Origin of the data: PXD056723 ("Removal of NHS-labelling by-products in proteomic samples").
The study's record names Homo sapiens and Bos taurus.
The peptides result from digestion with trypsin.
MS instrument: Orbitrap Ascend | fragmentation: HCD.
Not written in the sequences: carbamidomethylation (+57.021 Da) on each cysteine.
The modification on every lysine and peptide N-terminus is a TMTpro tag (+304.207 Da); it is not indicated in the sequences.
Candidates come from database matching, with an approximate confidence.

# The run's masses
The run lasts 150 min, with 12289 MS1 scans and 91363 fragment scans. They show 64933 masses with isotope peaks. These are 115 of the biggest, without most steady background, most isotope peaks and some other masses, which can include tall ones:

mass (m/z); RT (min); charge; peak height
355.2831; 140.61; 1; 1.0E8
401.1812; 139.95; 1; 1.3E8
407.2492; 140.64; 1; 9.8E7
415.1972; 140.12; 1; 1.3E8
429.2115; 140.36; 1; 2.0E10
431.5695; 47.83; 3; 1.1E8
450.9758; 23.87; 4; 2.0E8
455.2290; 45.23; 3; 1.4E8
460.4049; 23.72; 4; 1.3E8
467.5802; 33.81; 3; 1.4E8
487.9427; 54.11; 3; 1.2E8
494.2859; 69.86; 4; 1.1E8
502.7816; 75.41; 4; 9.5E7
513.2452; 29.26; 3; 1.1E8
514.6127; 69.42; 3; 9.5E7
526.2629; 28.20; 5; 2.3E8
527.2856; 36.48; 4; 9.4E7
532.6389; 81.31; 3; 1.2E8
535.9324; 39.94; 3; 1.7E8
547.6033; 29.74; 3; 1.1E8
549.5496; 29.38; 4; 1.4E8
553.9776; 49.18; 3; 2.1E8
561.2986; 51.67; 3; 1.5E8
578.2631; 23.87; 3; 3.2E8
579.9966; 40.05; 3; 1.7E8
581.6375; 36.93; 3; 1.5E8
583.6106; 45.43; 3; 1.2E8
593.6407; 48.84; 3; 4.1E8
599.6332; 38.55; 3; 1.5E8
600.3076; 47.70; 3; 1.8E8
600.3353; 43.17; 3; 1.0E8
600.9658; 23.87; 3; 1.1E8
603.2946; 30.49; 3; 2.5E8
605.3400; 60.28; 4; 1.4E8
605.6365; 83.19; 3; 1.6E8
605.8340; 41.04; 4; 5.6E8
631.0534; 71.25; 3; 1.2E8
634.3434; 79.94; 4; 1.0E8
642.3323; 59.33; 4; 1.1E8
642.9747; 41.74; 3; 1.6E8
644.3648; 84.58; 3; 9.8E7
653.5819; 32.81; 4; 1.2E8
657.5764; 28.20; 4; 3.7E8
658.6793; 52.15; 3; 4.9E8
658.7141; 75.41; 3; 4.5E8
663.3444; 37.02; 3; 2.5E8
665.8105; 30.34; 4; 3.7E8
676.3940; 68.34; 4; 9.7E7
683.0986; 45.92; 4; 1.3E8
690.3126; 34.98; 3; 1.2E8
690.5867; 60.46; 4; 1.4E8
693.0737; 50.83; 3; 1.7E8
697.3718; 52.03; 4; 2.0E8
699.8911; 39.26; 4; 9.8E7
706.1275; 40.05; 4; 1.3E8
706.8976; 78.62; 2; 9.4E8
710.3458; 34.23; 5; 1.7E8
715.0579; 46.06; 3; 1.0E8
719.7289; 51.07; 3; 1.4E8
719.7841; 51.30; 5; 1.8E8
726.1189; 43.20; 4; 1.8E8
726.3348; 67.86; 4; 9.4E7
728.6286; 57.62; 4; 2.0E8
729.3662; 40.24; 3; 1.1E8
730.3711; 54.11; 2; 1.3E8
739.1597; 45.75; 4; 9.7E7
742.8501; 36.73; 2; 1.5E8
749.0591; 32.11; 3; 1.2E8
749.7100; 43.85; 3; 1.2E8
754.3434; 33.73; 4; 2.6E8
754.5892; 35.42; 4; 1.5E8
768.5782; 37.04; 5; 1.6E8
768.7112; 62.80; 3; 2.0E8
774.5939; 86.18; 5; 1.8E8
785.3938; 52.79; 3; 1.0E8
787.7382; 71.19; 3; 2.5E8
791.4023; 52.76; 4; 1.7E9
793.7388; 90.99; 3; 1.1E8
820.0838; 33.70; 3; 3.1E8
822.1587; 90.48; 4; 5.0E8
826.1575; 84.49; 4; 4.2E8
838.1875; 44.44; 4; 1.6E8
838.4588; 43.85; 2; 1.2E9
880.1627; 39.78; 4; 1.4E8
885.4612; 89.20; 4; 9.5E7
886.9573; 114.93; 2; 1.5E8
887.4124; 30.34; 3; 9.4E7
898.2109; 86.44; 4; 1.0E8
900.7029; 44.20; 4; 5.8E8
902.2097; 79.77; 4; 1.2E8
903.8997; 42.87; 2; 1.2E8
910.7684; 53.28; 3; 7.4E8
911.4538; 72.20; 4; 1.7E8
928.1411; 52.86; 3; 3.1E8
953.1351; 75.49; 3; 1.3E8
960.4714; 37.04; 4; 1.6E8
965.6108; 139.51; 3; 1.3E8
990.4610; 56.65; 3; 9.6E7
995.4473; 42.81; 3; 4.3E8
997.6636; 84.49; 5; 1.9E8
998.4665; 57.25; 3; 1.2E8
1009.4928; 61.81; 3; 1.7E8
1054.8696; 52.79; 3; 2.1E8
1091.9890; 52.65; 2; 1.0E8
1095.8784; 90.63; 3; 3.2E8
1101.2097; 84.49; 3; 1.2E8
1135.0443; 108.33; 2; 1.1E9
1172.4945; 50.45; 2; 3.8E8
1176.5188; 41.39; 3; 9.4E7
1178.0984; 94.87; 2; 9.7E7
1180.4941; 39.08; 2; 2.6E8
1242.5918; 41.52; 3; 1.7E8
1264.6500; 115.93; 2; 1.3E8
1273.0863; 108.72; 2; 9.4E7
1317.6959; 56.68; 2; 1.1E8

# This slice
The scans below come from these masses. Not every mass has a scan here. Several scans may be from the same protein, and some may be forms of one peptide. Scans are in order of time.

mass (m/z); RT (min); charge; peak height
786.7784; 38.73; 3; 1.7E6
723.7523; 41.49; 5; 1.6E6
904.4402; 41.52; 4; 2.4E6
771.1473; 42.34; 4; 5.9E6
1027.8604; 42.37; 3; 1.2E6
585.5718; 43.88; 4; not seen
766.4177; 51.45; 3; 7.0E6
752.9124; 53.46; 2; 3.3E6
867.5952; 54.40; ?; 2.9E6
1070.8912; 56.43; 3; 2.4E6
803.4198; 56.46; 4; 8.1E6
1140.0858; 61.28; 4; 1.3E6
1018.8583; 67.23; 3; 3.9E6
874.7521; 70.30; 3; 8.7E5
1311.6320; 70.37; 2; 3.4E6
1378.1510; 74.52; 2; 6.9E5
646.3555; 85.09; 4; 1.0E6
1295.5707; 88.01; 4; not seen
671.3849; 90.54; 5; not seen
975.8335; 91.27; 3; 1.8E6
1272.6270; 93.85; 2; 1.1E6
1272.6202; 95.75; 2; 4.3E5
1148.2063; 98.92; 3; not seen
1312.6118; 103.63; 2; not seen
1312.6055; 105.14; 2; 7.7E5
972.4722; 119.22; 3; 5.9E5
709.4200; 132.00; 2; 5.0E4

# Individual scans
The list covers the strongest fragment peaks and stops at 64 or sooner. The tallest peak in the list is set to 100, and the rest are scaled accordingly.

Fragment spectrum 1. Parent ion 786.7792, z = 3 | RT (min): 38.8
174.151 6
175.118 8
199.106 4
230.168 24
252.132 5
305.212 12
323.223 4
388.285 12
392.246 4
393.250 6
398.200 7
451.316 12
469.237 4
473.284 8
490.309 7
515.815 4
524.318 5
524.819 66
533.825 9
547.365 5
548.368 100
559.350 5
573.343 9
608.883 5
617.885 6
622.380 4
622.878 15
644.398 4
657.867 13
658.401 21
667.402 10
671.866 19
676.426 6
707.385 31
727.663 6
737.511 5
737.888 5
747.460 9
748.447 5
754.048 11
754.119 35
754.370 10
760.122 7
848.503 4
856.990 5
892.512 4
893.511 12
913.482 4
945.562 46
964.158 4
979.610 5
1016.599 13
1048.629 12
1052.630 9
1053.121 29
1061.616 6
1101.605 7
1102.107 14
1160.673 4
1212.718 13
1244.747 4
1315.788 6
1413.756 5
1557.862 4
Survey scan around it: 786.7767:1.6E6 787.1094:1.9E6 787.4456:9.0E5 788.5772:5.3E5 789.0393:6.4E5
Leading candidate: KQNS[+79.9663]PVAPTAQPK
Chance of being right: 0.99
Next best: none found
Protein: Coiled-coil and C2 domain-containing protein 1A (CC2D1A, Q6P1N0)
What each peak is:
174.151 6 ?
175.118 8 ?
199.106 4 PT internal
230.168 24 ?
252.132 5 ?
305.212 12 tag ion
323.223 4 ?
388.285 12 ?
392.246 4 ?
393.250 6 ?
398.200 7 PTAQ internal
451.316 12 y1
469.237 4 ?
473.284 8 y6++
490.309 7 b3++
515.815 4 ?
524.318 5 ?
524.819 66 b4-H3PO4++
533.825 9 ?
547.365 5 ?
548.368 100 y2
559.350 5 ?
573.343 9 b5-H3PO4++
608.883 5 ?
617.885 6 ?
622.380 4 ?
622.878 15 b6-H3PO4++
644.398 4 ?
657.867 13 ?
658.401 21 b7-H3PO4++
667.402 10 ?
671.866 19 b6++
676.426 6 y3
707.385 31 b7++
727.663 6 ?
737.511 5 b1
737.888 5 ?
747.460 9 y4
748.447 5 ?
754.048 11 ?
754.119 35 prec-H3PO4+++
754.370 10 ?
760.122 7 ?
848.503 4 y5
856.990 5 b11-H3PO4++
892.512 4 ?
893.511 12 ?
913.482 4 ?
945.562 46 y6
964.158 4 ?
979.610 5 b3
1016.599 13 y7
1048.629 12 b4-H3PO4
1052.630 9 ?
1053.121 29 ?
1061.616 6 ?
1101.605 7 ?
1102.107 14 ?
1160.673 4 ?
1212.718 13 y9
1244.747 4 b6-H3PO4
1315.788 6 b7-H3PO4
1413.756 5 b7
1557.862 4 ?

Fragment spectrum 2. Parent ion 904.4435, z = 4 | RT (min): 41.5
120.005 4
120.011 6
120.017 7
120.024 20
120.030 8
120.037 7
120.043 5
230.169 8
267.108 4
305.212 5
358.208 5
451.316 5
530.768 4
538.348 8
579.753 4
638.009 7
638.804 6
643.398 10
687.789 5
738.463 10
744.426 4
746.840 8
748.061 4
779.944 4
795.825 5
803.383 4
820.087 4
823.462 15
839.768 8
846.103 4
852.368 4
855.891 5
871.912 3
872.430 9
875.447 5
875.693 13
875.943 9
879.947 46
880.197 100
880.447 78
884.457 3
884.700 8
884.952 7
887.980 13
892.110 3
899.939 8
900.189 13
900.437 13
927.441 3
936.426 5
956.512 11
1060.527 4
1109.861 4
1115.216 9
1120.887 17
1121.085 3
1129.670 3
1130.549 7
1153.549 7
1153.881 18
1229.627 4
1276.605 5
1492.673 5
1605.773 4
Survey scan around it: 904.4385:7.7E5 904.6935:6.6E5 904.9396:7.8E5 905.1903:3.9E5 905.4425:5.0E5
Leading candidate: QRGS[+79.9663]ETDTDSEIHESASDKDSLSK
Chance of being right: 0.95
Next best: none found
Protein: Protein PRRC2C (PRRC2C, Q9Y520)
What each peak is:
120.005 4 ?
120.011 6 ?
120.017 7 ?
120.024 20 ?
120.030 8 ?
120.037 7 ?
120.043 5 ?
230.169 8 ?
267.108 4 ?
305.212 5 tag ion
358.208 5 b4-H3PO4++
451.316 5 y1
530.768 4 b7-H3PO4++
538.348 8 y2
579.753 4 b7++
638.009 7 y12+++
638.804 6 b9-H3PO4++
643.398 10 y6++
687.789 5 b9++
738.463 10 y4
744.426 4 y8++
746.840 8 b11-H3PO4++
748.061 4 ?
779.944 4 y9++
795.825 5 b11++
803.383 4 b12-H3PO4++
820.087 4 ?
823.462 15 y10++
839.768 8 ?
846.103 4 ?
852.368 4 b12++
855.891 5 ?
871.912 3 b13-H3PO4++
872.430 9 ?
875.447 5 ?
875.693 13 ?
875.943 9 ?
879.947 46 prec-H3PO4++++
880.197 100 prec-H3PO4++++ M+1
880.447 78 prec-H3PO4++++ M+2
884.457 3 ?
884.700 8 ?
884.952 7 ?
887.980 13 y11++
892.110 3 ?
899.939 8 prec-H2O++++
900.189 13 prec-NH3++++
900.437 13 prec-NH3++++ M+1
927.441 3 ?
936.426 5 b14-H3PO4++
956.512 11 y12++
1060.527 4 b7-H3PO4
1109.861 4 ?
1115.216 9 ?
1120.887 17 ?
1121.085 3 y15++
1129.670 3 ?
1130.549 7 ?
1153.549 7 ?
1153.881 18 ?
1229.627 4 ?
1276.605 5 b9-H3PO4
1492.673 5 b11-H3PO4
1605.773 4 ?

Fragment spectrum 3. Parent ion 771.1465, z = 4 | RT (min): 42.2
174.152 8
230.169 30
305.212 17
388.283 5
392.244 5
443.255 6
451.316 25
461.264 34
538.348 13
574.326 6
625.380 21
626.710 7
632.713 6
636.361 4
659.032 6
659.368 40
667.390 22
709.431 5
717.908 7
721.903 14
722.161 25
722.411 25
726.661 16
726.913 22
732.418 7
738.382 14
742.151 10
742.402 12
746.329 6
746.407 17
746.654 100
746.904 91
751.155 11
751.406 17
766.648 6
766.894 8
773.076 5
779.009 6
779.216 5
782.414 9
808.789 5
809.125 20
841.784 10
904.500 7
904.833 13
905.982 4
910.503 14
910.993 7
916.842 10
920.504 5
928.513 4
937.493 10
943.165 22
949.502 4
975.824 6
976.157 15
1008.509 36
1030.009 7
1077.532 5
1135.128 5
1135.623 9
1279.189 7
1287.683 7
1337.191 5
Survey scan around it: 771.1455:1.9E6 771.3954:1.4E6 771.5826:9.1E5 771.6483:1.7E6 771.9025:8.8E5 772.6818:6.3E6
Leading candidate: SS[+79.9663]PAKKESVS[+79.9663]PEDSEK
Chance of being right: 0.85
Next best: SSPAKKES[+79.9663]VS[+79.9663]PEDSEK - 0.10
The fragments leave the site open.
Protein: Replication factor C subunit 1 (RFC1, P35251)
What each peak is for the leading candidate:
174.152 8 ?
230.169 30 ?
305.212 17 tag ion
388.283 5 ?
392.244 5 b1
443.255 6 ?
451.316 25 y1
461.264 34 b2-H3PO4
538.348 13 ?
574.326 6 b7+++
625.380 21 ?
626.710 7 ?
632.713 6 ?
636.361 4 b9+++
659.032 6 ?
659.368 40 ?
667.390 22 y3
709.431 5 ?
717.908 7 ?
721.903 14 ?
722.161 25 ?
722.411 25 ?
726.661 16 ?
726.913 22 ?
732.418 7 ?
738.382 14 ?
742.151 10 ?
742.402 12 ?
746.329 6 ?
746.407 17 ?
746.654 100 prec-H3PO4++++
746.904 91 prec-H3PO4++++ M+1
751.155 11 ?
751.406 17 ?
766.648 6 prec-H2O++++
766.894 8 prec-NH3++++
773.076 5 ?
779.009 6 ?
779.216 5 ?
782.414 9 y4
808.789 5 ?
809.125 20 ?
841.784 10 y14+++
904.500 7 b8++
904.833 13 ?
905.982 4 ?
910.503 14 ?
910.993 7 ?
916.842 10 ?
920.504 5 ?
928.513 4 ?
937.493 10 ?
943.165 22 ?
949.502 4 ?
975.824 6 ?
976.157 15 ?
1008.509 36 y6
1030.009 7 ?
1077.532 5 y7-H3PO4
1135.128 5 ?
1135.623 9 ?
1279.189 7 ?
1287.683 7 ?
1337.191 5 ?

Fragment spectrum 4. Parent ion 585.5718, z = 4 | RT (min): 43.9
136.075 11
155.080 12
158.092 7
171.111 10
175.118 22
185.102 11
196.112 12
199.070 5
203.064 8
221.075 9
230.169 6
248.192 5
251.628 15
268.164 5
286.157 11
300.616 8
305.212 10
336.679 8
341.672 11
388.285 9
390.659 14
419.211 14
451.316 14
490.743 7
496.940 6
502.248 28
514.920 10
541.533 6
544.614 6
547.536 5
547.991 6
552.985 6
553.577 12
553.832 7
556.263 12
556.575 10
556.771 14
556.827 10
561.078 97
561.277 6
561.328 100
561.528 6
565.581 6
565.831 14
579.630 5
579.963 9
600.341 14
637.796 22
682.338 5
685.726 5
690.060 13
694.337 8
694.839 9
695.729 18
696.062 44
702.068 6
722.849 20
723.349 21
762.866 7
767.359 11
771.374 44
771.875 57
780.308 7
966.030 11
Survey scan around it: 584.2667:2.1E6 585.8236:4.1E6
Leading candidate: no reliable match

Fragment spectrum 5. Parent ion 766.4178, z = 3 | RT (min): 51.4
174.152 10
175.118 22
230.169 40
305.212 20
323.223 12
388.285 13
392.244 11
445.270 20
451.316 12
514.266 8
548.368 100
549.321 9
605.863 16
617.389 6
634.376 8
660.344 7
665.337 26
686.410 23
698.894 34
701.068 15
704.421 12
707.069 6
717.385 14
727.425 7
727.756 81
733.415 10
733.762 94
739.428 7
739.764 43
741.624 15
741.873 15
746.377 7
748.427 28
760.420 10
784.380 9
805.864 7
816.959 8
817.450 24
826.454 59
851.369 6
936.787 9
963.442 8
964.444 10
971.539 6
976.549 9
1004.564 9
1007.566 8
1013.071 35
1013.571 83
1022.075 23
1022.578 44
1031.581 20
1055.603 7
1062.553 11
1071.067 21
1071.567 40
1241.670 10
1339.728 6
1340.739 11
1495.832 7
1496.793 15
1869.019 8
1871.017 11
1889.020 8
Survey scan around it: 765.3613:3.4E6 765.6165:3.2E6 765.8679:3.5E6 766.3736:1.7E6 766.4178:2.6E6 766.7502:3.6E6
Leading candidate: SSADKIGEVSS[+79.9663]PK
Chance of being right: 0.95
Next best: none found
Protein: Replication factor C subunit 1 (RFC1, P35251)
What each peak is:
174.152 10 ?
175.118 22 ?
230.169 40 ?
305.212 20 tag ion
323.223 12 ?
388.285 13 ?
392.244 11 b1
445.270 20 ?
451.316 12 y1
514.266 8 ?
548.368 100 y2
549.321 9 b5++
605.863 16 b6++
617.389 6 y3-H3PO4
634.376 8 b7++
660.344 7 ?
665.337 26 b4
686.410 23 ?
698.894 34 b8++
701.068 15 ?
704.421 12 y4-H3PO4
707.069 6 ?
717.385 14 ?
727.425 7 ?
727.756 81 ?
733.415 10 ?
733.762 94 prec-H3PO4+++
739.428 7 b9-H2O++
739.764 43 ?
741.624 15 ?
741.873 15 ?
746.377 7 ?
748.427 28 b9++
760.420 10 prec-H2O+++
784.380 9 y4-H2O
805.864 7 ?
816.959 8 y9++
817.450 24 ?
826.454 59 b11-H3PO4++
851.369 6 ?
936.787 9 ?
963.442 8 ?
964.444 10 ?
971.539 6 ?
976.549 9 ?
1004.564 9 ?
1007.566 8 ?
1013.071 35 ?
1013.571 83 ?
1022.075 23 ?
1022.578 44 ?
1031.581 20 ?
1055.603 7 ?
1062.553 11 ?
1071.067 21 ?
1071.567 40 ?
1241.670 10 ?
1339.728 6 ?
1340.739 11 ?
1495.832 7 ?
1496.793 15 ?
1869.019 8 ?
1871.017 11 ?
1889.020 8 ?

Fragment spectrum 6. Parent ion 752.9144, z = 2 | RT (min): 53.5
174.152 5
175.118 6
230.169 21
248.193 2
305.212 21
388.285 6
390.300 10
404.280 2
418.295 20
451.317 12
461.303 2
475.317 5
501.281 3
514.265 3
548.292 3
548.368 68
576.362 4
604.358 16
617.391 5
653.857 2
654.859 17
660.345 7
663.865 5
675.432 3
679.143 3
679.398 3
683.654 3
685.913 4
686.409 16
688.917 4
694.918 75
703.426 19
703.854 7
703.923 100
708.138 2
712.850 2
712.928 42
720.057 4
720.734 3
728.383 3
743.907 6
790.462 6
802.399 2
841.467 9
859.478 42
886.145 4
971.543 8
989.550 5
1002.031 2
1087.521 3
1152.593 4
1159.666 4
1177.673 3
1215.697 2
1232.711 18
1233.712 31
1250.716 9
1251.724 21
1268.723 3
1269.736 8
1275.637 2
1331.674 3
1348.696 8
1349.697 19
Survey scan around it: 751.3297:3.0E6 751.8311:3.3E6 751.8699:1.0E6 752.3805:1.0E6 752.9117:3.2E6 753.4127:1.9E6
Leading candidate: IGEVSS[+79.9663]PK
Chance of being right: 0.99
Next best: none found
Protein: Replication factor C subunit 1 (RFC1, P35251)
What each peak is:
174.152 5 ?
175.118 6 ?
230.169 21 ?
248.193 2 ?
305.212 21 tag ion
388.285 6 ?
390.300 10 a1
404.280 2 ?
418.295 20 b1
451.317 12 y1
461.303 2 ?
475.317 5 b2
501.281 3 ?
514.265 3 ?
548.292 3 ?
548.368 68 y2
576.362 4 a3
604.358 16 b3
617.391 5 y3-H3PO4
653.857 2 ?
654.859 17 ?
660.345 7 ?
663.865 5 ?
675.432 3 a4
679.143 3 ?
679.398 3 ?
683.654 3 ?
685.913 4 ?
686.409 16 ?
688.917 4 ?
694.918 75 ?
703.426 19 b4
703.854 7 ?
703.923 100 prec-H3PO4++
708.138 2 ?
712.850 2 ?
712.928 42 ?
720.057 4 ?
720.734 3 ?
728.383 3 ?
743.907 6 prec-H2O++
790.462 6 b5
802.399 2 y4
841.467 9 ?
859.478 42 b6-H3PO4
886.145 4 ?
971.543 8 ?
989.550 5 y7-H3PO4
1002.031 2 ?
1087.521 3 y7
1152.593 4 ?
1159.666 4 ?
1177.673 3 ?
1215.697 2 ?
1232.711 18 ?
1233.712 31 ?
1250.716 9 ?
1251.724 21 ?
1268.723 3 ?
1269.736 8 ?
1275.637 2 ?
1331.674 3 ?
1348.696 8 ?
1349.697 19 ?

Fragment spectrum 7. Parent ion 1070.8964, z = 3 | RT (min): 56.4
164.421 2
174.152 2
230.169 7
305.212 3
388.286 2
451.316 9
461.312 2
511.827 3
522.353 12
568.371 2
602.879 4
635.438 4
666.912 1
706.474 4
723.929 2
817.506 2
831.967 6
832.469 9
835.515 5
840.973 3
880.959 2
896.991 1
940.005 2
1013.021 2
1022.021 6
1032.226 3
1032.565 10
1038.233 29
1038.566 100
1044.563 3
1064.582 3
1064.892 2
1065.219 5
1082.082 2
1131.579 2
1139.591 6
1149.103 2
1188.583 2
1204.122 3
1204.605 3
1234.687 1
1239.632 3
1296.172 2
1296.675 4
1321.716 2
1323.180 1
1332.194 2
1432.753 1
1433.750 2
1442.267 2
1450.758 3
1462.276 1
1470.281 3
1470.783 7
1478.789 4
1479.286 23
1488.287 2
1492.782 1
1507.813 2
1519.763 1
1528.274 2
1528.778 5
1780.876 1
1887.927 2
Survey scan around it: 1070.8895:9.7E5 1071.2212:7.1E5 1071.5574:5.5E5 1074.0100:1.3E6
Leading candidate: RKELS[+79.9663]QNTDESGLNDEAIAK
Chance of being right: 0.99
Next best: none found
Protein: Replication factor C subunit 1 (RFC1, P35251)
What each peak is:
164.421 2 ?
174.152 2 ?
230.169 7 ?
305.212 3 tag ion
388.286 2 ?
451.316 9 y1
461.312 2 b1
511.827 3 b3++
522.353 12 y2
568.371 2 b4++
602.879 4 b5-H3PO4++
635.438 4 y3
666.912 1 b6-H3PO4++
706.474 4 y4
723.929 2 b7-H3PO4++
817.506 2 y5-H2O
831.967 6 b9-H3PO4++
832.469 9 b9-H3PO4++ M+1
835.515 5 y5
840.973 3 ?
880.959 2 b9++
896.991 1 ?
940.005 2 b11-H3PO4++
1013.021 2 ?
1022.021 6 ?
1032.226 3 ?
1032.565 10 ?
1038.233 29 prec-H3PO4+++
1038.566 100 prec-H3PO4+++ M+1
1044.563 3 ?
1064.582 3 y7
1064.892 2 prec-H2O+++
1065.219 5 prec-NH3+++
1082.082 2 b14-H3PO4++
1131.579 2 ?
1139.591 6 b15-H3PO4++
1149.103 2 ?
1188.583 2 b15++
1204.122 3 b16-H3PO4++
1204.605 3 ?
1234.687 1 y9
1239.632 3 b17-H3PO4++
1296.172 2 b18-H3PO4++
1296.675 4 b18-H3PO4++ M+1
1321.716 2 y10
1323.180 1 ?
1332.194 2 ?
1432.753 1 y11-H2O
1433.750 2 y11-H2O M+1
1442.267 2 ?
1450.758 3 y11
1462.276 1 ?
1470.281 3 ?
1470.783 7 ?
1478.789 4 ?
1479.286 23 ?
1488.287 2 ?
1492.782 1 ?
1507.813 2 ?
1519.763 1 ?
1528.274 2 ?
1528.778 5 ?
1780.876 1 y14
1887.927 2 ?

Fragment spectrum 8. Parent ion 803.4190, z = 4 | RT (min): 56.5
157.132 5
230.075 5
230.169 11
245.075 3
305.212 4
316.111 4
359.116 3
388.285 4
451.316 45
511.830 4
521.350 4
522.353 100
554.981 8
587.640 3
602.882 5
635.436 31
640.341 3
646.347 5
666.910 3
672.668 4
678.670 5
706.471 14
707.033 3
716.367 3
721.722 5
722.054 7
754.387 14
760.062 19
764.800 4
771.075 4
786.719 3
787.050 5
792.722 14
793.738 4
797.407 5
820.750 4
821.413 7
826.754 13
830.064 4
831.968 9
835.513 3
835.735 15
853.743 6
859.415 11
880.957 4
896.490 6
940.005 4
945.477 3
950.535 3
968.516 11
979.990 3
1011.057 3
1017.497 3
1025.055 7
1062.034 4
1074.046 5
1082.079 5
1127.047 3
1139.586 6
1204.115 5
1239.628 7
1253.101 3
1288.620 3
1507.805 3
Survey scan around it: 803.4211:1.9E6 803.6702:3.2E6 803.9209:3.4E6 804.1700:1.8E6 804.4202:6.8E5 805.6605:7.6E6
Same neutral mass as scan 7, at another charge and at about the same time. Shared peaks include that scan's b3++, b9++, y1, y2, y3, y4 and y5.
Leading candidate: RKELS[+79.9663]QNTDESGLNDEAIAK
Chance of being right: 0.99
Next best: none found
Protein: Replication factor C subunit 1 (RFC1, P35251)
What each peak is:
157.132 5 ?
230.075 5 ND internal
230.169 11 ?
245.075 3 DE internal
305.212 4 tag ion
316.111 4 DEA internal
359.116 3 NDE internal
388.285 4 ?
451.316 45 y1
511.830 4 b3++
521.350 4 ?
522.353 100 y2
554.981 8 ?
587.640 3 b9+++
602.882 5 b5-H3PO4++
635.436 31 y3
640.341 3 ?
646.347 5 ?
666.910 3 b6-H3PO4++
672.668 4 ?
678.670 5 b12+++
706.471 14 y4
707.033 3 ?
716.367 3 b13+++
721.722 5 ?
722.054 7 ?
754.387 14 b14+++
760.062 19 ?
764.800 4 ?
771.075 4 ?
786.719 3 ?
787.050 5 ?
792.722 14 b15+++
793.738 4 ?
797.407 5 ?
820.750 4 ?
821.413 7 ?
826.754 13 ?
830.064 4 ?
831.968 9 b9-H3PO4++
835.513 3 y5
835.735 15 b16+++
853.743 6 ?
859.415 11 b17+++
880.957 4 b9++
896.490 6 b10-H3PO4++
940.005 4 b11-H3PO4++
945.477 3 b10++
950.535 3 y6
968.516 11 b12-H3PO4++
979.990 3 b11-H2O++
1011.057 3 ?
1017.497 3 b12++
1025.055 7 b13-H3PO4++
1062.034 4 ?
1074.046 5 b13++
1082.079 5 b14-H3PO4++
1127.047 3 ?
1139.586 6 b15-H3PO4++
1204.115 5 b16-H3PO4++
1239.628 7 b17-H3PO4++
1253.101 3 b16++
1288.620 3 b17++
1507.805 3 ?

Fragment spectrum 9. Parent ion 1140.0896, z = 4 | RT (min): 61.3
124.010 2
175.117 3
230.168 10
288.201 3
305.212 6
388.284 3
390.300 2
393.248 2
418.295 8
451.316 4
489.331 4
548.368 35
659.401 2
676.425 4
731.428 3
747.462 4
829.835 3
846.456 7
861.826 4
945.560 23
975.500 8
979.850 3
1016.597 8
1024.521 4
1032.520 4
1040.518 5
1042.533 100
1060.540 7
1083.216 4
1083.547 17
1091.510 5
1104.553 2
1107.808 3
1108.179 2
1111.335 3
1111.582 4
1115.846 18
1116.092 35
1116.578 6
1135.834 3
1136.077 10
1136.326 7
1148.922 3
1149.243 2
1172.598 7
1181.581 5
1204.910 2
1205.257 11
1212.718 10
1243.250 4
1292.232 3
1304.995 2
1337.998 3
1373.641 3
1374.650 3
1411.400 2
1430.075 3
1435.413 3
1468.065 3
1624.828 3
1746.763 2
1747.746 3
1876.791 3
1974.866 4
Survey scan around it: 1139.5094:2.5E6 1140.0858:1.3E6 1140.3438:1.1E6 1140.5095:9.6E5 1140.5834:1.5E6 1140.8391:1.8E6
Against scan 1, this peptide measures about 2199.01 Da heavier. Recurring here: scan 1's y1, y2, y3, y4, y6, y7 and y9.
Leading candidate: LANQDEGPEDEEDEVPKKQNS[+79.9663]PVAPTAQPK
Chance of being right: 0.99
Next best: none found
Protein: Coiled-coil and C2 domain-containing protein 1A (CC2D1A, Q6P1N0)
What each peak is:
124.010 2 ?
175.117 3 ?
230.168 10 ?
288.201 3 ?
305.212 6 tag ion
388.284 3 ?
390.300 2 a1
393.248 2 ?
418.295 8 b1
451.316 4 y1
489.331 4 b2
548.368 35 y2
659.401 2 y3-NH3
676.425 4 y3
731.428 3 b4
747.462 4 y4
829.835 3 ?
846.456 7 b5
861.826 4 y15+++
945.560 23 y6
975.500 8 b6
979.850 3 ?
1016.597 8 y7
1024.521 4 ?
1032.520 4 b7
1040.518 5 ?
1042.533 100 ?
1060.540 7 ?
1083.216 4 ?
1083.547 17 ?
1091.510 5 ?
1104.553 2 ?
1107.808 3 ?
1108.179 2 ?
1111.335 3 ?
1111.582 4 ?
1115.846 18 ?
1116.092 35 ?
1116.578 6 ?
1135.834 3 prec-NH3++++
1136.077 10 prec-NH3++++ M+1
1136.326 7 prec-NH3++++ M+2
1148.922 3 ?
1149.243 2 ?
1172.598 7 ?
1181.581 5 ?
1204.910 2 ?
1205.257 11 ?
1212.718 10 y9
1243.250 4 y15-H3PO4++
1292.232 3 y15++
1304.995 2 ?
1337.998 3 ?
1373.641 3 b10
1374.650 3 b10 M+1
1411.400 2 ?
1430.075 3 ?
1435.413 3 ?
1468.065 3 ?
1624.828 3 ?
1746.763 2 ?
1747.746 3 ?
1876.791 3 ?
1974.866 4 b15

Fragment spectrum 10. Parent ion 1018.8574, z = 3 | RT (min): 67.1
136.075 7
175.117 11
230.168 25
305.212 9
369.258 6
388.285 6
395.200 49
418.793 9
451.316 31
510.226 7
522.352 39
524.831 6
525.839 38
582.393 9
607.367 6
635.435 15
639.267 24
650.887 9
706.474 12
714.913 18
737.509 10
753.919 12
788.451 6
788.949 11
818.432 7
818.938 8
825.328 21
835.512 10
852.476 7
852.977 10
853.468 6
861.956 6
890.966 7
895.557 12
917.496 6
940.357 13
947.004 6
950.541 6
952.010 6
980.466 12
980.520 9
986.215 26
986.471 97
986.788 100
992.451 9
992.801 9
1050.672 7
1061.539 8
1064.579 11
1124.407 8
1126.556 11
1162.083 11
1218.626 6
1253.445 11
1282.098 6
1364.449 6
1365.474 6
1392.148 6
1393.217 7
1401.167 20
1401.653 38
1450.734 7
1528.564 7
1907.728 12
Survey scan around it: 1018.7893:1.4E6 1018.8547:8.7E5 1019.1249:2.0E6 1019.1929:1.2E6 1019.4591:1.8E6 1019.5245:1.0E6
Against scan 8, this peptide measures about 156.10 Da lighter. Recurring here: that scan's y1, y2, y3, y4, y5 and y6.
Leading candidate: KELS[+79.9663]QNTDESGLNDEAIAK
Chance of being right: 0.95
Next best: none found
Protein: Replication factor C subunit 1 (RFC1, P35251)
What each peak is:
136.075 7 ?
175.117 11 ?
230.168 25 ?
305.212 9 tag ion
369.258 6 b1++
388.285 6 ?
395.200 49 ?
418.793 9 ?
451.316 31 y1
510.226 7 ?
522.352 39 y2
524.831 6 b4-H3PO4++
525.839 38 ?
582.393 9 ?
607.367 6 ?
635.435 15 y3
639.267 24 ?
650.887 9 ?
706.474 12 y4
714.913 18 ?
737.509 10 b1
753.919 12 b8-H3PO4++
788.451 6 ?
788.949 11 ?
818.432 7 b9-H3PO4++
818.938 8 b9-H3PO4++ M+1
825.328 21 ?
835.512 10 y5
852.476 7 ?
852.977 10 ?
853.468 6 ?
861.956 6 b10-H3PO4++
890.966 7 ?
895.557 12 ?
917.496 6 ?
940.357 13 ?
947.004 6 b12-H3PO4++
950.541 6 y6
952.010 6 ?
980.466 12 ?
980.520 9 ?
986.215 26 ?
986.471 97 ?
986.788 100 ?
992.451 9 ?
992.801 9 ?
1050.672 7 ?
1061.539 8 b14-H3PO4++
1064.579 11 y7
1124.407 8 ?
1126.556 11 ?
1162.083 11 ?
1218.626 6 ?
1253.445 11 ?
1282.098 6 ?
1364.449 6 ?
1365.474 6 ?
1392.148 6 ?
1393.217 7 ?
1401.167 20 ?
1401.653 38 ?
1450.734 7 ?
1528.564 7 ?
1907.728 12 ?

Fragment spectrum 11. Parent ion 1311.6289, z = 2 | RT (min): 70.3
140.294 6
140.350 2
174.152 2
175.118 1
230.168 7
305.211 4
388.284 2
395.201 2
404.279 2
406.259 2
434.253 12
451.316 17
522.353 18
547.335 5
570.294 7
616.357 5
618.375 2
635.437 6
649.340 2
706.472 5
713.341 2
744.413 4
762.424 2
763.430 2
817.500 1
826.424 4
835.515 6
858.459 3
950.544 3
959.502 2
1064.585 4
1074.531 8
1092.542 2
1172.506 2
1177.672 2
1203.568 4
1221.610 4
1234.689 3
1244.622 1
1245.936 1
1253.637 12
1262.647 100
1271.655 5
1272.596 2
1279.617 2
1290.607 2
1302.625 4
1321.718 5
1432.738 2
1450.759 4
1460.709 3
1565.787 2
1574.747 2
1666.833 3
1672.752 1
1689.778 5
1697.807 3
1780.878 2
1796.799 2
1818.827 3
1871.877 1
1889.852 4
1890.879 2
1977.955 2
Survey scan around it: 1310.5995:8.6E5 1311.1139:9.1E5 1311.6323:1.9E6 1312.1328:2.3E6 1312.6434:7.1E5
Against scan 10, the neutral mass is about 432.31 Da lighter. The peaks in common include that scan's y1, y2, y3, y4, y5, y6 and y7.
Leading candidate: ELS[+79.9663]QNTDESGLNDEAIAK
Chance of being right: 0.98
Next best: none found
Protein: Replication factor C subunit 1 (RFC1, P35251)
What each peak is:
140.294 6 ?
140.350 2 ?
174.152 2 ?
175.118 1 ?
230.168 7 ?
305.211 4 tag ion
388.284 2 ?
395.201 2 ?
404.279 2 ?
406.259 2 a1
434.253 12 b1
451.316 17 y1
522.353 18 y2
547.335 5 b2
570.294 7 ?
616.357 5 b3-H3PO4
618.375 2 ?
635.437 6 y3
649.340 2 ?
706.472 5 y4
713.341 2 ?
744.413 4 b4-H3PO4
762.424 2 ?
763.430 2 ?
817.500 1 y5-H2O
826.424 4 ?
835.515 6 y5
858.459 3 b5-H3PO4
950.544 3 y6
959.502 2 b6-H3PO4
1064.585 4 y7
1074.531 8 b7-H3PO4
1092.542 2 ?
1172.506 2 b7
1177.672 2 y8
1203.568 4 b8-H3PO4
1221.610 4 ?
1234.689 3 y9
1244.622 1 ?
1245.936 1 ?
1253.637 12 ?
1262.647 100 prec-H3PO4++
1271.655 5 ?
1272.596 2 ?
1279.617 2 ?
1290.607 2 b9-H3PO4
1302.625 4 prec-H2O++
1321.718 5 y10
1432.738 2 y11-H2O
1450.759 4 y11
1460.709 3 b11-H3PO4
1565.787 2 y12
1574.747 2 b12-H3PO4
1666.833 3 y13
1672.752 1 ?
1689.778 5 b13-H3PO4
1697.807 3 ?
1780.878 2 y14
1796.799 2 ?
1818.827 3 b14-H3PO4
1871.877 1 ?
1889.852 4 b15-H3PO4
1890.879 2 ?
1977.955 2 y16-H3PO4

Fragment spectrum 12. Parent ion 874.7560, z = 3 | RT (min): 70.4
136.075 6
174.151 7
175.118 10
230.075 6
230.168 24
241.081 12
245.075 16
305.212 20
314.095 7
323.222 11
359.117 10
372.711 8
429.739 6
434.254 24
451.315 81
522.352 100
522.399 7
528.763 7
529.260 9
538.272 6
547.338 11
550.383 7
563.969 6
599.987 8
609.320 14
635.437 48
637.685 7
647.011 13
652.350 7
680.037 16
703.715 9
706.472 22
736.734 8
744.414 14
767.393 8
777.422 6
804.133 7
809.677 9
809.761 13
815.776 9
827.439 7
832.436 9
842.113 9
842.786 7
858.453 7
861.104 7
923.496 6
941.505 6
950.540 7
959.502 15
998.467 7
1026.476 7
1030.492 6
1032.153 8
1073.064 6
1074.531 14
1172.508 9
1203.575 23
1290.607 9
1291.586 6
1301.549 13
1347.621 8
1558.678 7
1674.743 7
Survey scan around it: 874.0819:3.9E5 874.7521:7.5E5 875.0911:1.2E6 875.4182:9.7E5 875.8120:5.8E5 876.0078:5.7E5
The same neutral mass as scan 11, at another charge and at about the same time. Recurring here: that scan's b1, b2, b7, y1, y2, y3, y4 and y6.
Leading candidate: ELS[+79.9663]QNTDESGLNDEAIAK
Chance of being right: 0.99
Next best: none found
Protein: Replication factor C subunit 1 (RFC1, P35251)
What each peak is:
136.075 6 ?
174.151 7 ?
175.118 10 ?
230.075 6 ND internal
230.168 24 ?
241.081 12 ?
245.075 16 DE internal
305.212 20 tag ion
314.095 7 ?
323.222 11 ?
359.117 10 NDE internal
372.711 8 ?
429.739 6 ?
434.254 24 b1
451.315 81 y1
522.352 100 y2
522.399 7 ?
528.763 7 ?
529.260 9 ?
538.272 6 ?
547.338 11 b2
550.383 7 ?
563.969 6 ?
599.987 8 ?
609.320 14 ?
635.437 48 y3
637.685 7 ?
647.011 13 ?
652.350 7 ?
680.037 16 ?
703.715 9 ?
706.472 22 y4
736.734 8 ?
744.414 14 b4-H3PO4
767.393 8 ?
777.422 6 ?
804.133 7 ?
809.677 9 ?
809.761 13 ?
815.776 9 ?
827.439 7 ?
832.436 9 ?
842.113 9 ?
842.786 7 ?
858.453 7 b5-H3PO4
861.104 7 ?
923.496 6 ?
941.505 6 ?
950.540 7 y6
959.502 15 b6-H3PO4
998.467 7 ?
1026.476 7 ?
1030.492 6 ?
1032.153 8 ?
1073.064 6 ?
1074.531 14 b7-H3PO4
1172.508 9 b7
1203.575 23 b8-H3PO4
1290.607 9 b9-H3PO4
1291.586 6 ?
1301.549 13 b8
1347.621 8 b10-H3PO4
1558.678 7 b11
1674.743 7 ?

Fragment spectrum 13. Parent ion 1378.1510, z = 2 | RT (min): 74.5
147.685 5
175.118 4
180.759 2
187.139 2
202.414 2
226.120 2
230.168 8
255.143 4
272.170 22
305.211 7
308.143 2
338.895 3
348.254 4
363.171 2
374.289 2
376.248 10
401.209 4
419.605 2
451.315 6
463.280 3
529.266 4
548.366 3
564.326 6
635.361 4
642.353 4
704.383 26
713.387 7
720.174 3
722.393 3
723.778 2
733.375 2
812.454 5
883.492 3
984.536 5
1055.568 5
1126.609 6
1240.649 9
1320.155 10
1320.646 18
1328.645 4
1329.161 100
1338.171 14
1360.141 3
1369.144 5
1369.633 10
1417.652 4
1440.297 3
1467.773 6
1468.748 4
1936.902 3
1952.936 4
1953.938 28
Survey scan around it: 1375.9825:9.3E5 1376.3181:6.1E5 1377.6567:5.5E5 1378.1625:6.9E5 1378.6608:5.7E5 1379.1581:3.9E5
Leading candidate: ASTAS[+79.9663]PCNNNINAATAVALQEPR with an M+1 precursor
Chance of being right: 0.90
Next best: none found
Protein: La-related protein 4 (LARP4, Q71RC2)
What each peak is:
147.685 5 ?
175.118 4 y1
180.759 2 ?
187.139 2 ?
202.414 2 ?
226.120 2 ?
230.168 8 ?
255.143 4 y2-NH3
272.170 22 y2
305.211 7 tag ion
308.143 2 ?
338.895 3 ?
348.254 4 a1
363.171 2 ?
374.289 2 ?
376.248 10 b1
401.209 4 y3
419.605 2 ?
451.315 6 ?
463.280 3 b2
529.266 4 y4
548.366 3 ?
564.326 6 b3
635.361 4 b4
642.353 4 y5
704.383 26 b5-H3PO4
713.387 7 y6
720.174 3 ?
722.393 3 ?
723.778 2 ?
733.375 2 ?
812.454 5 y7
883.492 3 y8
984.536 5 y9
1055.568 5 y10
1126.609 6 y11
1240.649 9 y12
1320.155 10 ?
1320.646 18 ?
1328.645 4 ?
1329.161 100 ?
1338.171 14 ?
1360.141 3 ?
1369.144 5 prec-NH3++
1369.633 10 ?
1417.652 4 ?
1440.297 3 ?
1467.773 6 y14
1468.748 4 ?
1936.902 3 ?
1952.936 4 y18
1953.938 28 y18 M+1

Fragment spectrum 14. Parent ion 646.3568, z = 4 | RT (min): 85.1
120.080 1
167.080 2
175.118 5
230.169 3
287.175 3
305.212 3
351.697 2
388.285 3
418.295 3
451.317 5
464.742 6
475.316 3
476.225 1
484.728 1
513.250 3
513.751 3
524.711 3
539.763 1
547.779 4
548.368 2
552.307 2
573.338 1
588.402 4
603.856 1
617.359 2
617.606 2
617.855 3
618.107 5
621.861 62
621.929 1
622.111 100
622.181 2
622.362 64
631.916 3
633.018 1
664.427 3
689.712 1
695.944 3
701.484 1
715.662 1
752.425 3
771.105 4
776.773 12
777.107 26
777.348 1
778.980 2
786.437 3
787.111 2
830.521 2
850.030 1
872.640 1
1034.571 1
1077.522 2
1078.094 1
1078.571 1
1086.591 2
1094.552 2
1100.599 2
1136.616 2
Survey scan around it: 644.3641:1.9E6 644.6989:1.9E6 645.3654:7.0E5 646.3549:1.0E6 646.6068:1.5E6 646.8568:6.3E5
Leading candidate: LGILEKQPS[+79.9663]PEEIRER
Chance of being right: 0.99
Next best: none found
Protein: Protein PRRC2C (PRRC2C, Q9Y520)
What each peak is:
120.080 1 ?
167.080 2 ?
175.118 5 y1
230.169 3 ?
287.175 3 y4++
305.212 3 tag ion
351.697 2 y5++
388.285 3 ?
418.295 3 b1
451.317 5 ?
464.742 6 y7++
475.316 3 b2
476.225 1 ?
484.728 1 ?
513.250 3 ?
513.751 3 ?
524.711 3 ?
539.763 1 ?
547.779 4 y9-H3PO4++
548.368 2 ?
552.307 2 ?
573.338 1 y4
588.402 4 b3
603.856 1 ?
617.359 2 ?
617.606 2 ?
617.855 3 ?
618.107 5 ?
621.861 62 prec-H3PO4++++
621.929 1 ?
622.111 100 prec-H3PO4++++ M+1
622.181 2 ?
622.362 64 prec-H3PO4++++ M+2
631.916 3 b6++
633.018 1 ?
664.427 3 ?
689.712 1 ?
695.944 3 b7++
701.484 1 b4
715.662 1 ?
752.425 3 ?
771.105 4 ?
776.773 12 ?
777.107 26 ?
777.348 1 ?
778.980 2 b9-H3PO4++
786.437 3 ?
787.111 2 ?
830.521 2 b5
850.030 1 ?
872.640 1 ?
1034.571 1 ?
1077.522 2 ?
1078.094 1 ?
1078.571 1 ?
1086.591 2 ?
1094.552 2 y9-H3PO4
1100.599 2 ?
1136.616 2 ?

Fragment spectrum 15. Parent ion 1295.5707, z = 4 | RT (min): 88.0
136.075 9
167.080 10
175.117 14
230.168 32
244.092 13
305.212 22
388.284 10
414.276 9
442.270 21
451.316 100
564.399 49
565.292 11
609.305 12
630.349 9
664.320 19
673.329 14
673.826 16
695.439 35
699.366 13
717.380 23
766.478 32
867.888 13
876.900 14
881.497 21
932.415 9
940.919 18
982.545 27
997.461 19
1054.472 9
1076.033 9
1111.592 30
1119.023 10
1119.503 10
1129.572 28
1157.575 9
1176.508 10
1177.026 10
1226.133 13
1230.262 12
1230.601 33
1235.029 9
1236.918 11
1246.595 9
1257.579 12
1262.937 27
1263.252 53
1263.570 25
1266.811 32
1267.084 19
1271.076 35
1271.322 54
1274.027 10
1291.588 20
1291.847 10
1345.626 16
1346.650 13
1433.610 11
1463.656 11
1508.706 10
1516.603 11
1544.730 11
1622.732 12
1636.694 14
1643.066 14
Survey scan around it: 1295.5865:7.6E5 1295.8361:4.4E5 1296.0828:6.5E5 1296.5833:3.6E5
Leading candidate: HSTSPSLDSEYNEELNEDDS[+79.9663]QSDEKDQDAIETDAMIK with an M+1 precursor
Chance of being right: 0.35
Next best: HSTSPSLDSEYNEELNEDDSQS[+79.9663]DEKDQDAIETDAMIK with an M+1 precursor - 0.30; HSTSPSLDSEYNEELN[+0.9840]EDDS[+79.9663]QSDEKDQDAIETDAMIK - 0.15; HSTSPSLDSEYNEELNEDDS[+79.9663]QSDEKDQ[+0.9840]DAIETDAMIK - 0.15
Protein: Replication factor C subunit 1 (RFC1, P35251)
What each peak is for the leading candidate:
136.075 9 imm. Y
167.080 10 ?
175.117 14 ?
230.168 32 ?
244.092 13 NE internal
305.212 22 tag ion
388.284 10 ?
414.276 9 a1
442.270 21 b1
451.316 100 y1
564.399 49 y2
565.292 11 b8++
609.305 12 ?
630.349 9 b3
664.320 19 b10-H2O++
673.329 14 b10++
673.826 16 b10++ M+1
695.439 35 y3
699.366 13 b4-H2O
717.380 23 b4
766.478 32 y4
867.888 13 b13-NH3++
876.900 14 ?
881.497 21 y5
932.415 9 b14-NH3++
940.919 18 b14++
982.545 27 y6
997.461 19 b15++
1054.472 9 b16++
1076.033 9 ?
1111.592 30 y7
1119.023 10 ?
1119.503 10 ?
1129.572 28 b8
1157.575 9 ?
1176.508 10 b18++
1177.026 10 ?
1226.133 13 ?
1230.262 12 ?
1230.601 33 ?
1235.029 9 ?
1236.918 11 ?
1246.595 9 ?
1257.579 12 ?
1262.937 27 ?
1263.252 53 ?
1263.570 25 ?
1266.811 32 ?
1267.084 19 ?
1271.076 35 ?
1271.322 54 ?
1274.027 10 ?
1291.588 20 ?
1291.847 10 ?
1345.626 16 b10
1346.650 13 ?
1433.610 11 b23-H3PO4++
1463.656 11 ?
1508.706 10 b11
1516.603 11 ?
1544.730 11 ?
1622.732 12 b12
1636.694 14 ?
1643.066 14 ?

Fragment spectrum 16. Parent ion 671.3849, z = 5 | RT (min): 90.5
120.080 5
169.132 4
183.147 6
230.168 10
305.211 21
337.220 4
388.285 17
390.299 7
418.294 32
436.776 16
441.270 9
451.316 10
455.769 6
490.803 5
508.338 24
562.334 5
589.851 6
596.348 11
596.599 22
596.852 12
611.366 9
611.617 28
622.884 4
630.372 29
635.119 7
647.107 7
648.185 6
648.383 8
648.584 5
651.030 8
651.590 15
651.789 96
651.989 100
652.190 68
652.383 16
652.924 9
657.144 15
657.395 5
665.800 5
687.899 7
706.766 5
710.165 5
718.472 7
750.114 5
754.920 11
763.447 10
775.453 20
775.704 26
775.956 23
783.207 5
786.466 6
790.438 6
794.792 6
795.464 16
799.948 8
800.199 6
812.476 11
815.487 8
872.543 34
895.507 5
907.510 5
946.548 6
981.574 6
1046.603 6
Leading candidate: LPDLS[+79.9663]PVENKEHKPGPIGK with an M+1 precursor
Chance of being right: 0.85
Next best: LPDLS[+79.9663]PVEN[+0.9840]KEHKPGPIGK - 0.15
The 1 Da shift has two readings: isotope or deamidation.
Protein: Protein PRRC2C (PRRC2C, Q9Y520)
What each peak is for the leading candidate:
120.080 5 ?
169.132 4 ?
183.147 6 ?
230.168 10 ?
305.211 21 tag ion
337.220 4 ?
388.285 17 ?
390.299 7 a1
418.294 32 b1
436.776 16 y6++
441.270 9 ?
451.316 10 y1
455.769 6 ?
490.803 5 ?
508.338 24 y2
562.334 5 ?
589.851 6 ?
596.348 11 ?
596.599 22 ?
596.852 12 ?
611.366 9 ?
611.617 28 ?
622.884 4 ?
630.372 29 b3
635.119 7 ?
647.107 7 ?
648.185 6 ?
648.383 8 ?
648.584 5 ?
651.030 8 ?
651.590 15 prec-H3PO4^5
651.789 96 prec-H3PO4^5 M+1
651.989 100 prec-H3PO4^5 M+2
652.190 68 prec-H3PO4^5 M+3
652.383 16 ?
652.924 9 y7++
657.144 15 ?
657.395 5 ?
665.800 5 ?
687.899 7 ?
706.766 5 ?
710.165 5 ?
718.472 7 y4
750.114 5 ?
754.920 11 ?
763.447 10 ?
775.453 20 VENK internal
775.704 26 ?
775.956 23 ?
783.207 5 ?
786.466 6 ?
790.438 6 ?
794.792 6 ?
795.464 16 ?
799.948 8 ?
800.199 6 ?
812.476 11 b5-H3PO4
815.487 8 ?
872.543 34 y6
895.507 5 ?
907.510 5 ?
946.548 6 ?
981.574 6 ?
1046.603 6 ?

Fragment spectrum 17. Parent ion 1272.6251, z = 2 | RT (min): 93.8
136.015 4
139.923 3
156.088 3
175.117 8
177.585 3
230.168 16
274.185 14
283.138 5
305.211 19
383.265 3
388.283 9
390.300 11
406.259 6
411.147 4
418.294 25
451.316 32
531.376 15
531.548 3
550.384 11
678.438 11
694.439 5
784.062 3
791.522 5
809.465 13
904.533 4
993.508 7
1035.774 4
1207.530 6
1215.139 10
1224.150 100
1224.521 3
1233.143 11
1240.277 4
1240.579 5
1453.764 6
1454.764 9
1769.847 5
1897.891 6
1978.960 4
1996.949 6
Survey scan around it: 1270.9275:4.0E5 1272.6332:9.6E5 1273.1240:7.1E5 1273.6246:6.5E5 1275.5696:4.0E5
Leading candidate: IIYDS[+79.9663]DSESEETLQVK
Chance of being right: 0.90
Next best: none found
Protein: Replication factor C subunit 1 (RFC1, P35251)
What each peak is:
136.015 4 ?
139.923 3 ?
156.088 3 ?
175.117 8 ?
177.585 3 ?
230.168 16 ?
274.185 14 ?
283.138 5 ?
305.211 19 tag ion
383.265 3 ?
388.283 9 ?
390.300 11 a1
406.259 6 ?
411.147 4 ?
418.294 25 b1
451.316 32 y1
531.376 15 b2
531.548 3 ?
550.384 11 y2
678.438 11 y3
694.439 5 b3
784.062 3 ?
791.522 5 y4
809.465 13 b4
904.533 4 ?
993.508 7 b6-H3PO4
1035.774 4 ?
1207.530 6 ?
1215.139 10 ?
1224.150 100 ?
1224.521 3 ?
1233.143 11 ?
1240.277 4 ?
1240.579 5 ?
1453.764 6 y10
1454.764 9 y10 M+1
1769.847 5 ?
1897.891 6 ?
1978.960 4 ?
1996.949 6 ?

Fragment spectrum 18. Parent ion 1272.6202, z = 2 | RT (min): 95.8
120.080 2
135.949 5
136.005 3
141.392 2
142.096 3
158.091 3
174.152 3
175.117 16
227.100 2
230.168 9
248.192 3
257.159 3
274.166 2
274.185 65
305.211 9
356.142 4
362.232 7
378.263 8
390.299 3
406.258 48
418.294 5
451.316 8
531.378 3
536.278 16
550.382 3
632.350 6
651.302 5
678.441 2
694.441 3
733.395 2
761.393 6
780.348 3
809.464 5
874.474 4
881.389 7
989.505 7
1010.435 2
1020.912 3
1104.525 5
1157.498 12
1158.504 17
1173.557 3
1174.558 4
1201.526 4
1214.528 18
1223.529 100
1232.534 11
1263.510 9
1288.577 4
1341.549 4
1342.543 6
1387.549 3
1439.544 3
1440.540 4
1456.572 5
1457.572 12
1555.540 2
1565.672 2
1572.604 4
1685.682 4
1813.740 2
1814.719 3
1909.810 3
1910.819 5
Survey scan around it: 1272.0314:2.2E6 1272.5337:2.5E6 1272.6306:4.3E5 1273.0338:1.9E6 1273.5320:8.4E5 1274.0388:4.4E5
Leading candidate: IIYDS[+79.9663]DSESEETLQVK
Chance of being right: 0.45
Next best: IIYDSDSESEET[+79.9663]LQVK - 0.20; IIYDSDSES[+79.9663]EETLQVK - 0.15; IIYDSDS[+79.9663]ESEETLQVK - 0.10
The fragments leave the site open.
Protein: Replication factor C subunit 1 (RFC1, P35251)
What each peak is for the leading candidate:
120.080 2 ?
135.949 5 ?
136.005 3 ?
141.392 2 ?
142.096 3 ?
158.091 3 ?
174.152 3 ?
175.117 16 ?
227.100 2 ?
230.168 9 ?
248.192 3 ?
257.159 3 ?
274.166 2 ?
274.185 65 ?
305.211 9 tag ion
356.142 4 ?
362.232 7 ?
378.263 8 ?
390.299 3 a1
406.258 48 ?
418.294 5 b1
451.316 8 y1
531.378 3 b2
536.278 16 ?
550.382 3 y2
632.350 6 ?
651.302 5 ?
678.441 2 y3
694.441 3 b3
733.395 2 ?
761.393 6 ?
780.348 3 ?
809.464 5 b4
874.474 4 ?
881.389 7 ?
989.505 7 ?
1010.435 2 ?
1020.912 3 ?
1104.525 5 ?
1157.498 12 ?
1158.504 17 ?
1173.557 3 ?
1174.558 4 ?
1201.526 4 ?
1214.528 18 ?
1223.529 100 ?
1232.534 11 ?
1263.510 9 ?
1288.577 4 ?
1341.549 4 ?
1342.543 6 ?
1387.549 3 ?
1439.544 3 ?
1440.540 4 ?
1456.572 5 ?
1457.572 12 ?
1555.540 2 ?
1565.672 2 ?
1572.604 4 ?
1685.682 4 ?
1813.740 2 ?
1814.719 3 ?
1909.810 3 ?
1910.819 5 ?

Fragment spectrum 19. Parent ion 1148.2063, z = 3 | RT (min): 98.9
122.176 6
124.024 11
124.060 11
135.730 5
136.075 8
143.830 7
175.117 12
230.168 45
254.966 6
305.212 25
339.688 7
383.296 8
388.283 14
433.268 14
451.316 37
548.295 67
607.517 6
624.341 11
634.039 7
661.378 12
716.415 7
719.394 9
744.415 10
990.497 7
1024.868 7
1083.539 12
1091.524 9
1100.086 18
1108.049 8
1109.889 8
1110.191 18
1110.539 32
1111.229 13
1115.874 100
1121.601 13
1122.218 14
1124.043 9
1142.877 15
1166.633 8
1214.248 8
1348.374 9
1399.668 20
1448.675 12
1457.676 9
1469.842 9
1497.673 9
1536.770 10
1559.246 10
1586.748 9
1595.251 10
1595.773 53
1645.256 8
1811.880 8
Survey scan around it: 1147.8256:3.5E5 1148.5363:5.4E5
Leading candidate: QDPVTYIS[+79.9663]ETDEEDDFMCKK
Chance of being right: 0.45
Next best: QDPVTYISET[+79.9663]DEEDDFMCKK - 0.25; QDPVT[+79.9663]YISETDEEDDFMCKK - 0.15
The fragments leave the site open.
Protein: Replication factor C subunit 1 (RFC1, P35251)
What each peak is for the leading candidate:
122.176 6 ?
124.024 11 ?
124.060 11 ?
135.730 5 ?
136.075 8 imm. Y
143.830 7 ?
175.117 12 ?
230.168 45 ?
254.966 6 ?
305.212 25 tag ion
339.688 7 ?
383.296 8 ?
388.283 14 ?
433.268 14 b1
451.316 37 y1
548.295 67 b2
607.517 6 ?
624.341 11 ?
634.039 7 ?
661.378 12 y5++
716.415 7 a4
719.394 9 ?
744.415 10 b4
990.497 7 ?
1024.868 7 ?
1083.539 12 ?
1091.524 9 ?
1100.086 18 ?
1108.049 8 ?
1109.889 8 ?
1110.191 18 ?
1110.539 32 ?
1111.229 13 ?
1115.874 100 ?
1121.601 13 b7
1122.218 14 ?
1124.043 9 ?
1142.877 15 ?
1166.633 8 ?
1214.248 8 ?
1348.374 9 ?
1399.668 20 ?
1448.675 12 ?
1457.676 9 ?
1469.842 9 ?
1497.673 9 ?
1536.770 10 ?
1559.246 10 ?
1586.748 9 ?
1595.251 10 ?
1595.773 53 ?
1645.256 8 ?
1811.880 8 ?

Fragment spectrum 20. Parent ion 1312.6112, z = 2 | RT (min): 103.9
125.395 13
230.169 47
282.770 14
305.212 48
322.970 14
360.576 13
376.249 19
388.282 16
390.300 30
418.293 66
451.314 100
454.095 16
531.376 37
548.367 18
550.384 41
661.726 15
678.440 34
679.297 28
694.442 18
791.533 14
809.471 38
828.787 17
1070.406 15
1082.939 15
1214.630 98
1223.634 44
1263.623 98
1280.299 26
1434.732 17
Leading candidate: IIYDS[+79.9663]DSES[+79.9663]EETLQVK
Chance of being right: 0.25
Next best: IIYDS[+79.9663]DS[+79.9663]ESEETLQVK - 0.20; IIYDS[+79.9663]DSESEET[+79.9663]LQVK - 0.20; IIYDSDS[+79.9663]ES[+79.9663]EETLQVK - 0.10
The fragments leave the site open.
Protein: Replication factor C subunit 1 (RFC1, P35251), if the peptide is right
What each peak is for the leading candidate:
125.395 13 ?
230.169 47 ?
282.770 14 ?
305.212 48 tag ion
322.970 14 ?
360.576 13 ?
376.249 19 ?
388.282 16 ?
390.300 30 a1
418.293 66 b1
451.314 100 y1
454.095 16 ?
531.376 37 b2
548.367 18 ?
550.384 41 y2
661.726 15 ?
678.440 34 y3
679.297 28 ?
694.442 18 b3
791.533 14 y4
809.471 38 b4
828.787 17 ?
1070.406 15 ?
1082.939 15 ?
1214.630 98 ?
1223.634 44 ?
1263.623 98 prec-H3PO4++
1280.299 26 ?
1434.732 17 ?

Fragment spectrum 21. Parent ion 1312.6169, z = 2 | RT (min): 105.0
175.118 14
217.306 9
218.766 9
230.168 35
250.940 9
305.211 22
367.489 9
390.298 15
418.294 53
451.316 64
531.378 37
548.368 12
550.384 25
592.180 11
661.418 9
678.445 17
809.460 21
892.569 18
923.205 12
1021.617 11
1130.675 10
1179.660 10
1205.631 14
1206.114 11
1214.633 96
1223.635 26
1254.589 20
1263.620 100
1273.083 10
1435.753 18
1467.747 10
Leading candidate: IIYDS[+79.9663]DSES[+79.9663]EETLQVK
Chance of being right: 0.50
Next best: IIYDS[+79.9663]DS[+79.9663]ESEETLQVK - 0.45
The fragments leave the site open.
Protein: Replication factor C subunit 1 (RFC1, P35251)
What each peak is for the leading candidate:
175.118 14 ?
217.306 9 ?
218.766 9 ?
230.168 35 ?
250.940 9 ?
305.211 22 tag ion
367.489 9 ?
390.298 15 a1
418.294 53 b1
451.316 64 y1
531.378 37 b2
548.368 12 ?
550.384 25 y2
592.180 11 ?
661.418 9 y3-NH3
678.445 17 y3
809.460 21 b4
892.569 18 y5
923.205 12 ?
1021.617 11 y6
1130.675 10 ?
1179.660 10 ?
1205.631 14 ?
1206.114 11 ?
1214.633 96 ?
1223.635 26 ?
1254.589 20 ?
1263.620 100 prec-H3PO4++
1273.083 10 ?
1435.753 18 y10-H3PO4
1467.747 10 ?

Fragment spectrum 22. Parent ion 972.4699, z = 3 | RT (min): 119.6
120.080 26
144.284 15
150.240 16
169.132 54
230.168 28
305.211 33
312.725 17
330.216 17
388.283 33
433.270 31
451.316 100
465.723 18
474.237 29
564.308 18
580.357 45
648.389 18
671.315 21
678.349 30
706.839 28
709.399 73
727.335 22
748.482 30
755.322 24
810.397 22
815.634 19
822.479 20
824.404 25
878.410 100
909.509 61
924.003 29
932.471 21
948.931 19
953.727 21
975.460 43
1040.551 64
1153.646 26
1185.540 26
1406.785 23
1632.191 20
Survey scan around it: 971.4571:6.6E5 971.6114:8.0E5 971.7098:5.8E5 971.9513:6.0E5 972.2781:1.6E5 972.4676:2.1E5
Leading candidate: QMNMS[+79.9663]PPPGNAGPVIMSIEEK
Chance of being right: 0.99
Next best: none found
Protein: Polyadenylate-binding protein 2 (PABPN1, Q86U42) (or a close relative)
What each peak is:
120.080 26 ?
144.284 15 ?
150.240 16 ?
169.132 54 ?
230.168 28 ?
305.211 33 tag ion
312.725 17 ?
330.216 17 ?
388.283 33 ?
433.270 31 b1
451.316 100 y1
465.723 18 ?
474.237 29 ?
564.308 18 b2
580.357 45 y2
648.389 18 ?
671.315 21 ?
678.349 30 b3
706.839 28 ?
709.399 73 y3
727.335 22 ?
748.482 30 ?
755.322 24 ?
810.397 22 ?
815.634 19 ?
822.479 20 y4
824.404 25 ?
878.410 100 b5-H3PO4
909.509 61 y5
924.003 29 ?
932.471 21 ?
948.931 19 ?
953.727 21 ?
975.460 43 b6-H3PO4
1040.551 64 y6
1153.646 26 y7
1185.540 26 ?
1406.785 23 y10
1632.191 20 ?

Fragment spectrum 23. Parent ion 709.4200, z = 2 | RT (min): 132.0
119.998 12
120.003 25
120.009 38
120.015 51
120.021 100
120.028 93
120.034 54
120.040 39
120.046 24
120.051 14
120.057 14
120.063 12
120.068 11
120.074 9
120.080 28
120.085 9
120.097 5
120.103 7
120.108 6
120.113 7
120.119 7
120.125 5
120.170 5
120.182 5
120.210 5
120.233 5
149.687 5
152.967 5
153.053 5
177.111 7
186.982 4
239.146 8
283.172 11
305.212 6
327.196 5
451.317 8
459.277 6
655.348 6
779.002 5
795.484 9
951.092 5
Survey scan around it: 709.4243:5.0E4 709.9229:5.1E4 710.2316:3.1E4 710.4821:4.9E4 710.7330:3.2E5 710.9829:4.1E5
Leading candidate: no peptide assigned

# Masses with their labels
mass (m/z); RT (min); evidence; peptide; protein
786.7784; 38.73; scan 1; KQNS[+79.9663]PVAPTAQPK; CC2D1A
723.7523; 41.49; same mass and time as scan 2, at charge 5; QRGS[+79.9663]ETDTDSEIHESASDKDSLSK; PRRC2C
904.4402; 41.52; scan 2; QRGS[+79.9663]ETDTDSEIHESASDKDSLSK; PRRC2C
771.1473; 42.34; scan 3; SS[+79.9663]PAKKESVS[+79.9663]PEDSEK (site uncertain); RFC1
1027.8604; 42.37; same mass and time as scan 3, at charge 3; SS[+79.9663]PAKKESVS[+79.9663]PEDSEK (site uncertain); RFC1
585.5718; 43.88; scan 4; no label; -
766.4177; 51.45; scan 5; SSADKIGEVSS[+79.9663]PK; RFC1
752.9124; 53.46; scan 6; IGEVSS[+79.9663]PK; RFC1
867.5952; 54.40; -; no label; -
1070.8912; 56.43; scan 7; RKELS[+79.9663]QNTDESGLNDEAIAK; RFC1
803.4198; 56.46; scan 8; RKELS[+79.9663]QNTDESGLNDEAIAK; RFC1
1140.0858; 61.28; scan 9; LANQDEGPEDEEDEVPKKQNS[+79.9663]PVAPTAQPK; CC2D1A
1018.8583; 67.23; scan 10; KELS[+79.9663]QNTDESGLNDEAIAK; RFC1
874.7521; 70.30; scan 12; ELS[+79.9663]QNTDESGLNDEAIAK; RFC1
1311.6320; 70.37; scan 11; ELS[+79.9663]QNTDESGLNDEAIAK; RFC1
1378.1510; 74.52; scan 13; ASTAS[+79.9663]PCNNNINAATAVALQEPR with an M+1 precursor; LARP4
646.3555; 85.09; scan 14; LGILEKQPS[+79.9663]PEEIRER; PRRC2C
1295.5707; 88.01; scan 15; HSTSPSLDSEYNEELNEDDS[+79.9663]QSDEKDQDAIETDAMIK with an M+1 precursor (modification uncertain); RFC1
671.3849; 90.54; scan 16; LPDLS[+79.9663]PVENKEHKPGPIGK with an M+1 precursor; PRRC2C
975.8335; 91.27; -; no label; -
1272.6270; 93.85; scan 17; IIYDS[+79.9663]DSESEETLQVK; RFC1
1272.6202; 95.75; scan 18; IIYDS[+79.9663]DSESEETLQVK (site uncertain); RFC1
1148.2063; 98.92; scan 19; QDPVTYIS[+79.9663]ETDEEDDFMCKK (site uncertain); RFC1
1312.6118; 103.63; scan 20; IIYDS[+79.9663]DSES[+79.9663]EETLQVK (only a guess); RFC1, if the peptide is right
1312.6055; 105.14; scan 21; IIYDS[+79.9663]DSES[+79.9663]EETLQVK (site uncertain); RFC1
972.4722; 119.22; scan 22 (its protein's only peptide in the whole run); QMNMS[+79.9663]PPPGNAGPVIMSIEEK; PABPN1 (or a close relative) (rests on one peptide)
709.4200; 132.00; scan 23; no label; -

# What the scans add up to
- Scans 1 and 9: 2 peptides of Coiled-coil and C2 domain-containing protein 1A (CC2D1A, Q6P1N0). These scans cover residues 435-464 of its 951 residues.
- Scans 2, 14 and 16: 3 peptides of Protein PRRC2C (PRRC2C, Q9Y520). These scans cover residues 492-507, 1260-1283 and 2101-2119 of its 2896 residues.
- Scans 3, 5, 6, 7, 8, 10, 11, 12, 15, 17, 18, 19 and 21: 9 peptides of Replication factor C subunit 1 (RFC1, P35251). These scans cover residues 65-80, 101-120, 186-205, 302-314, 359-374 and 1085-1121 of its 1148 residues. Scan 20 may belong here too.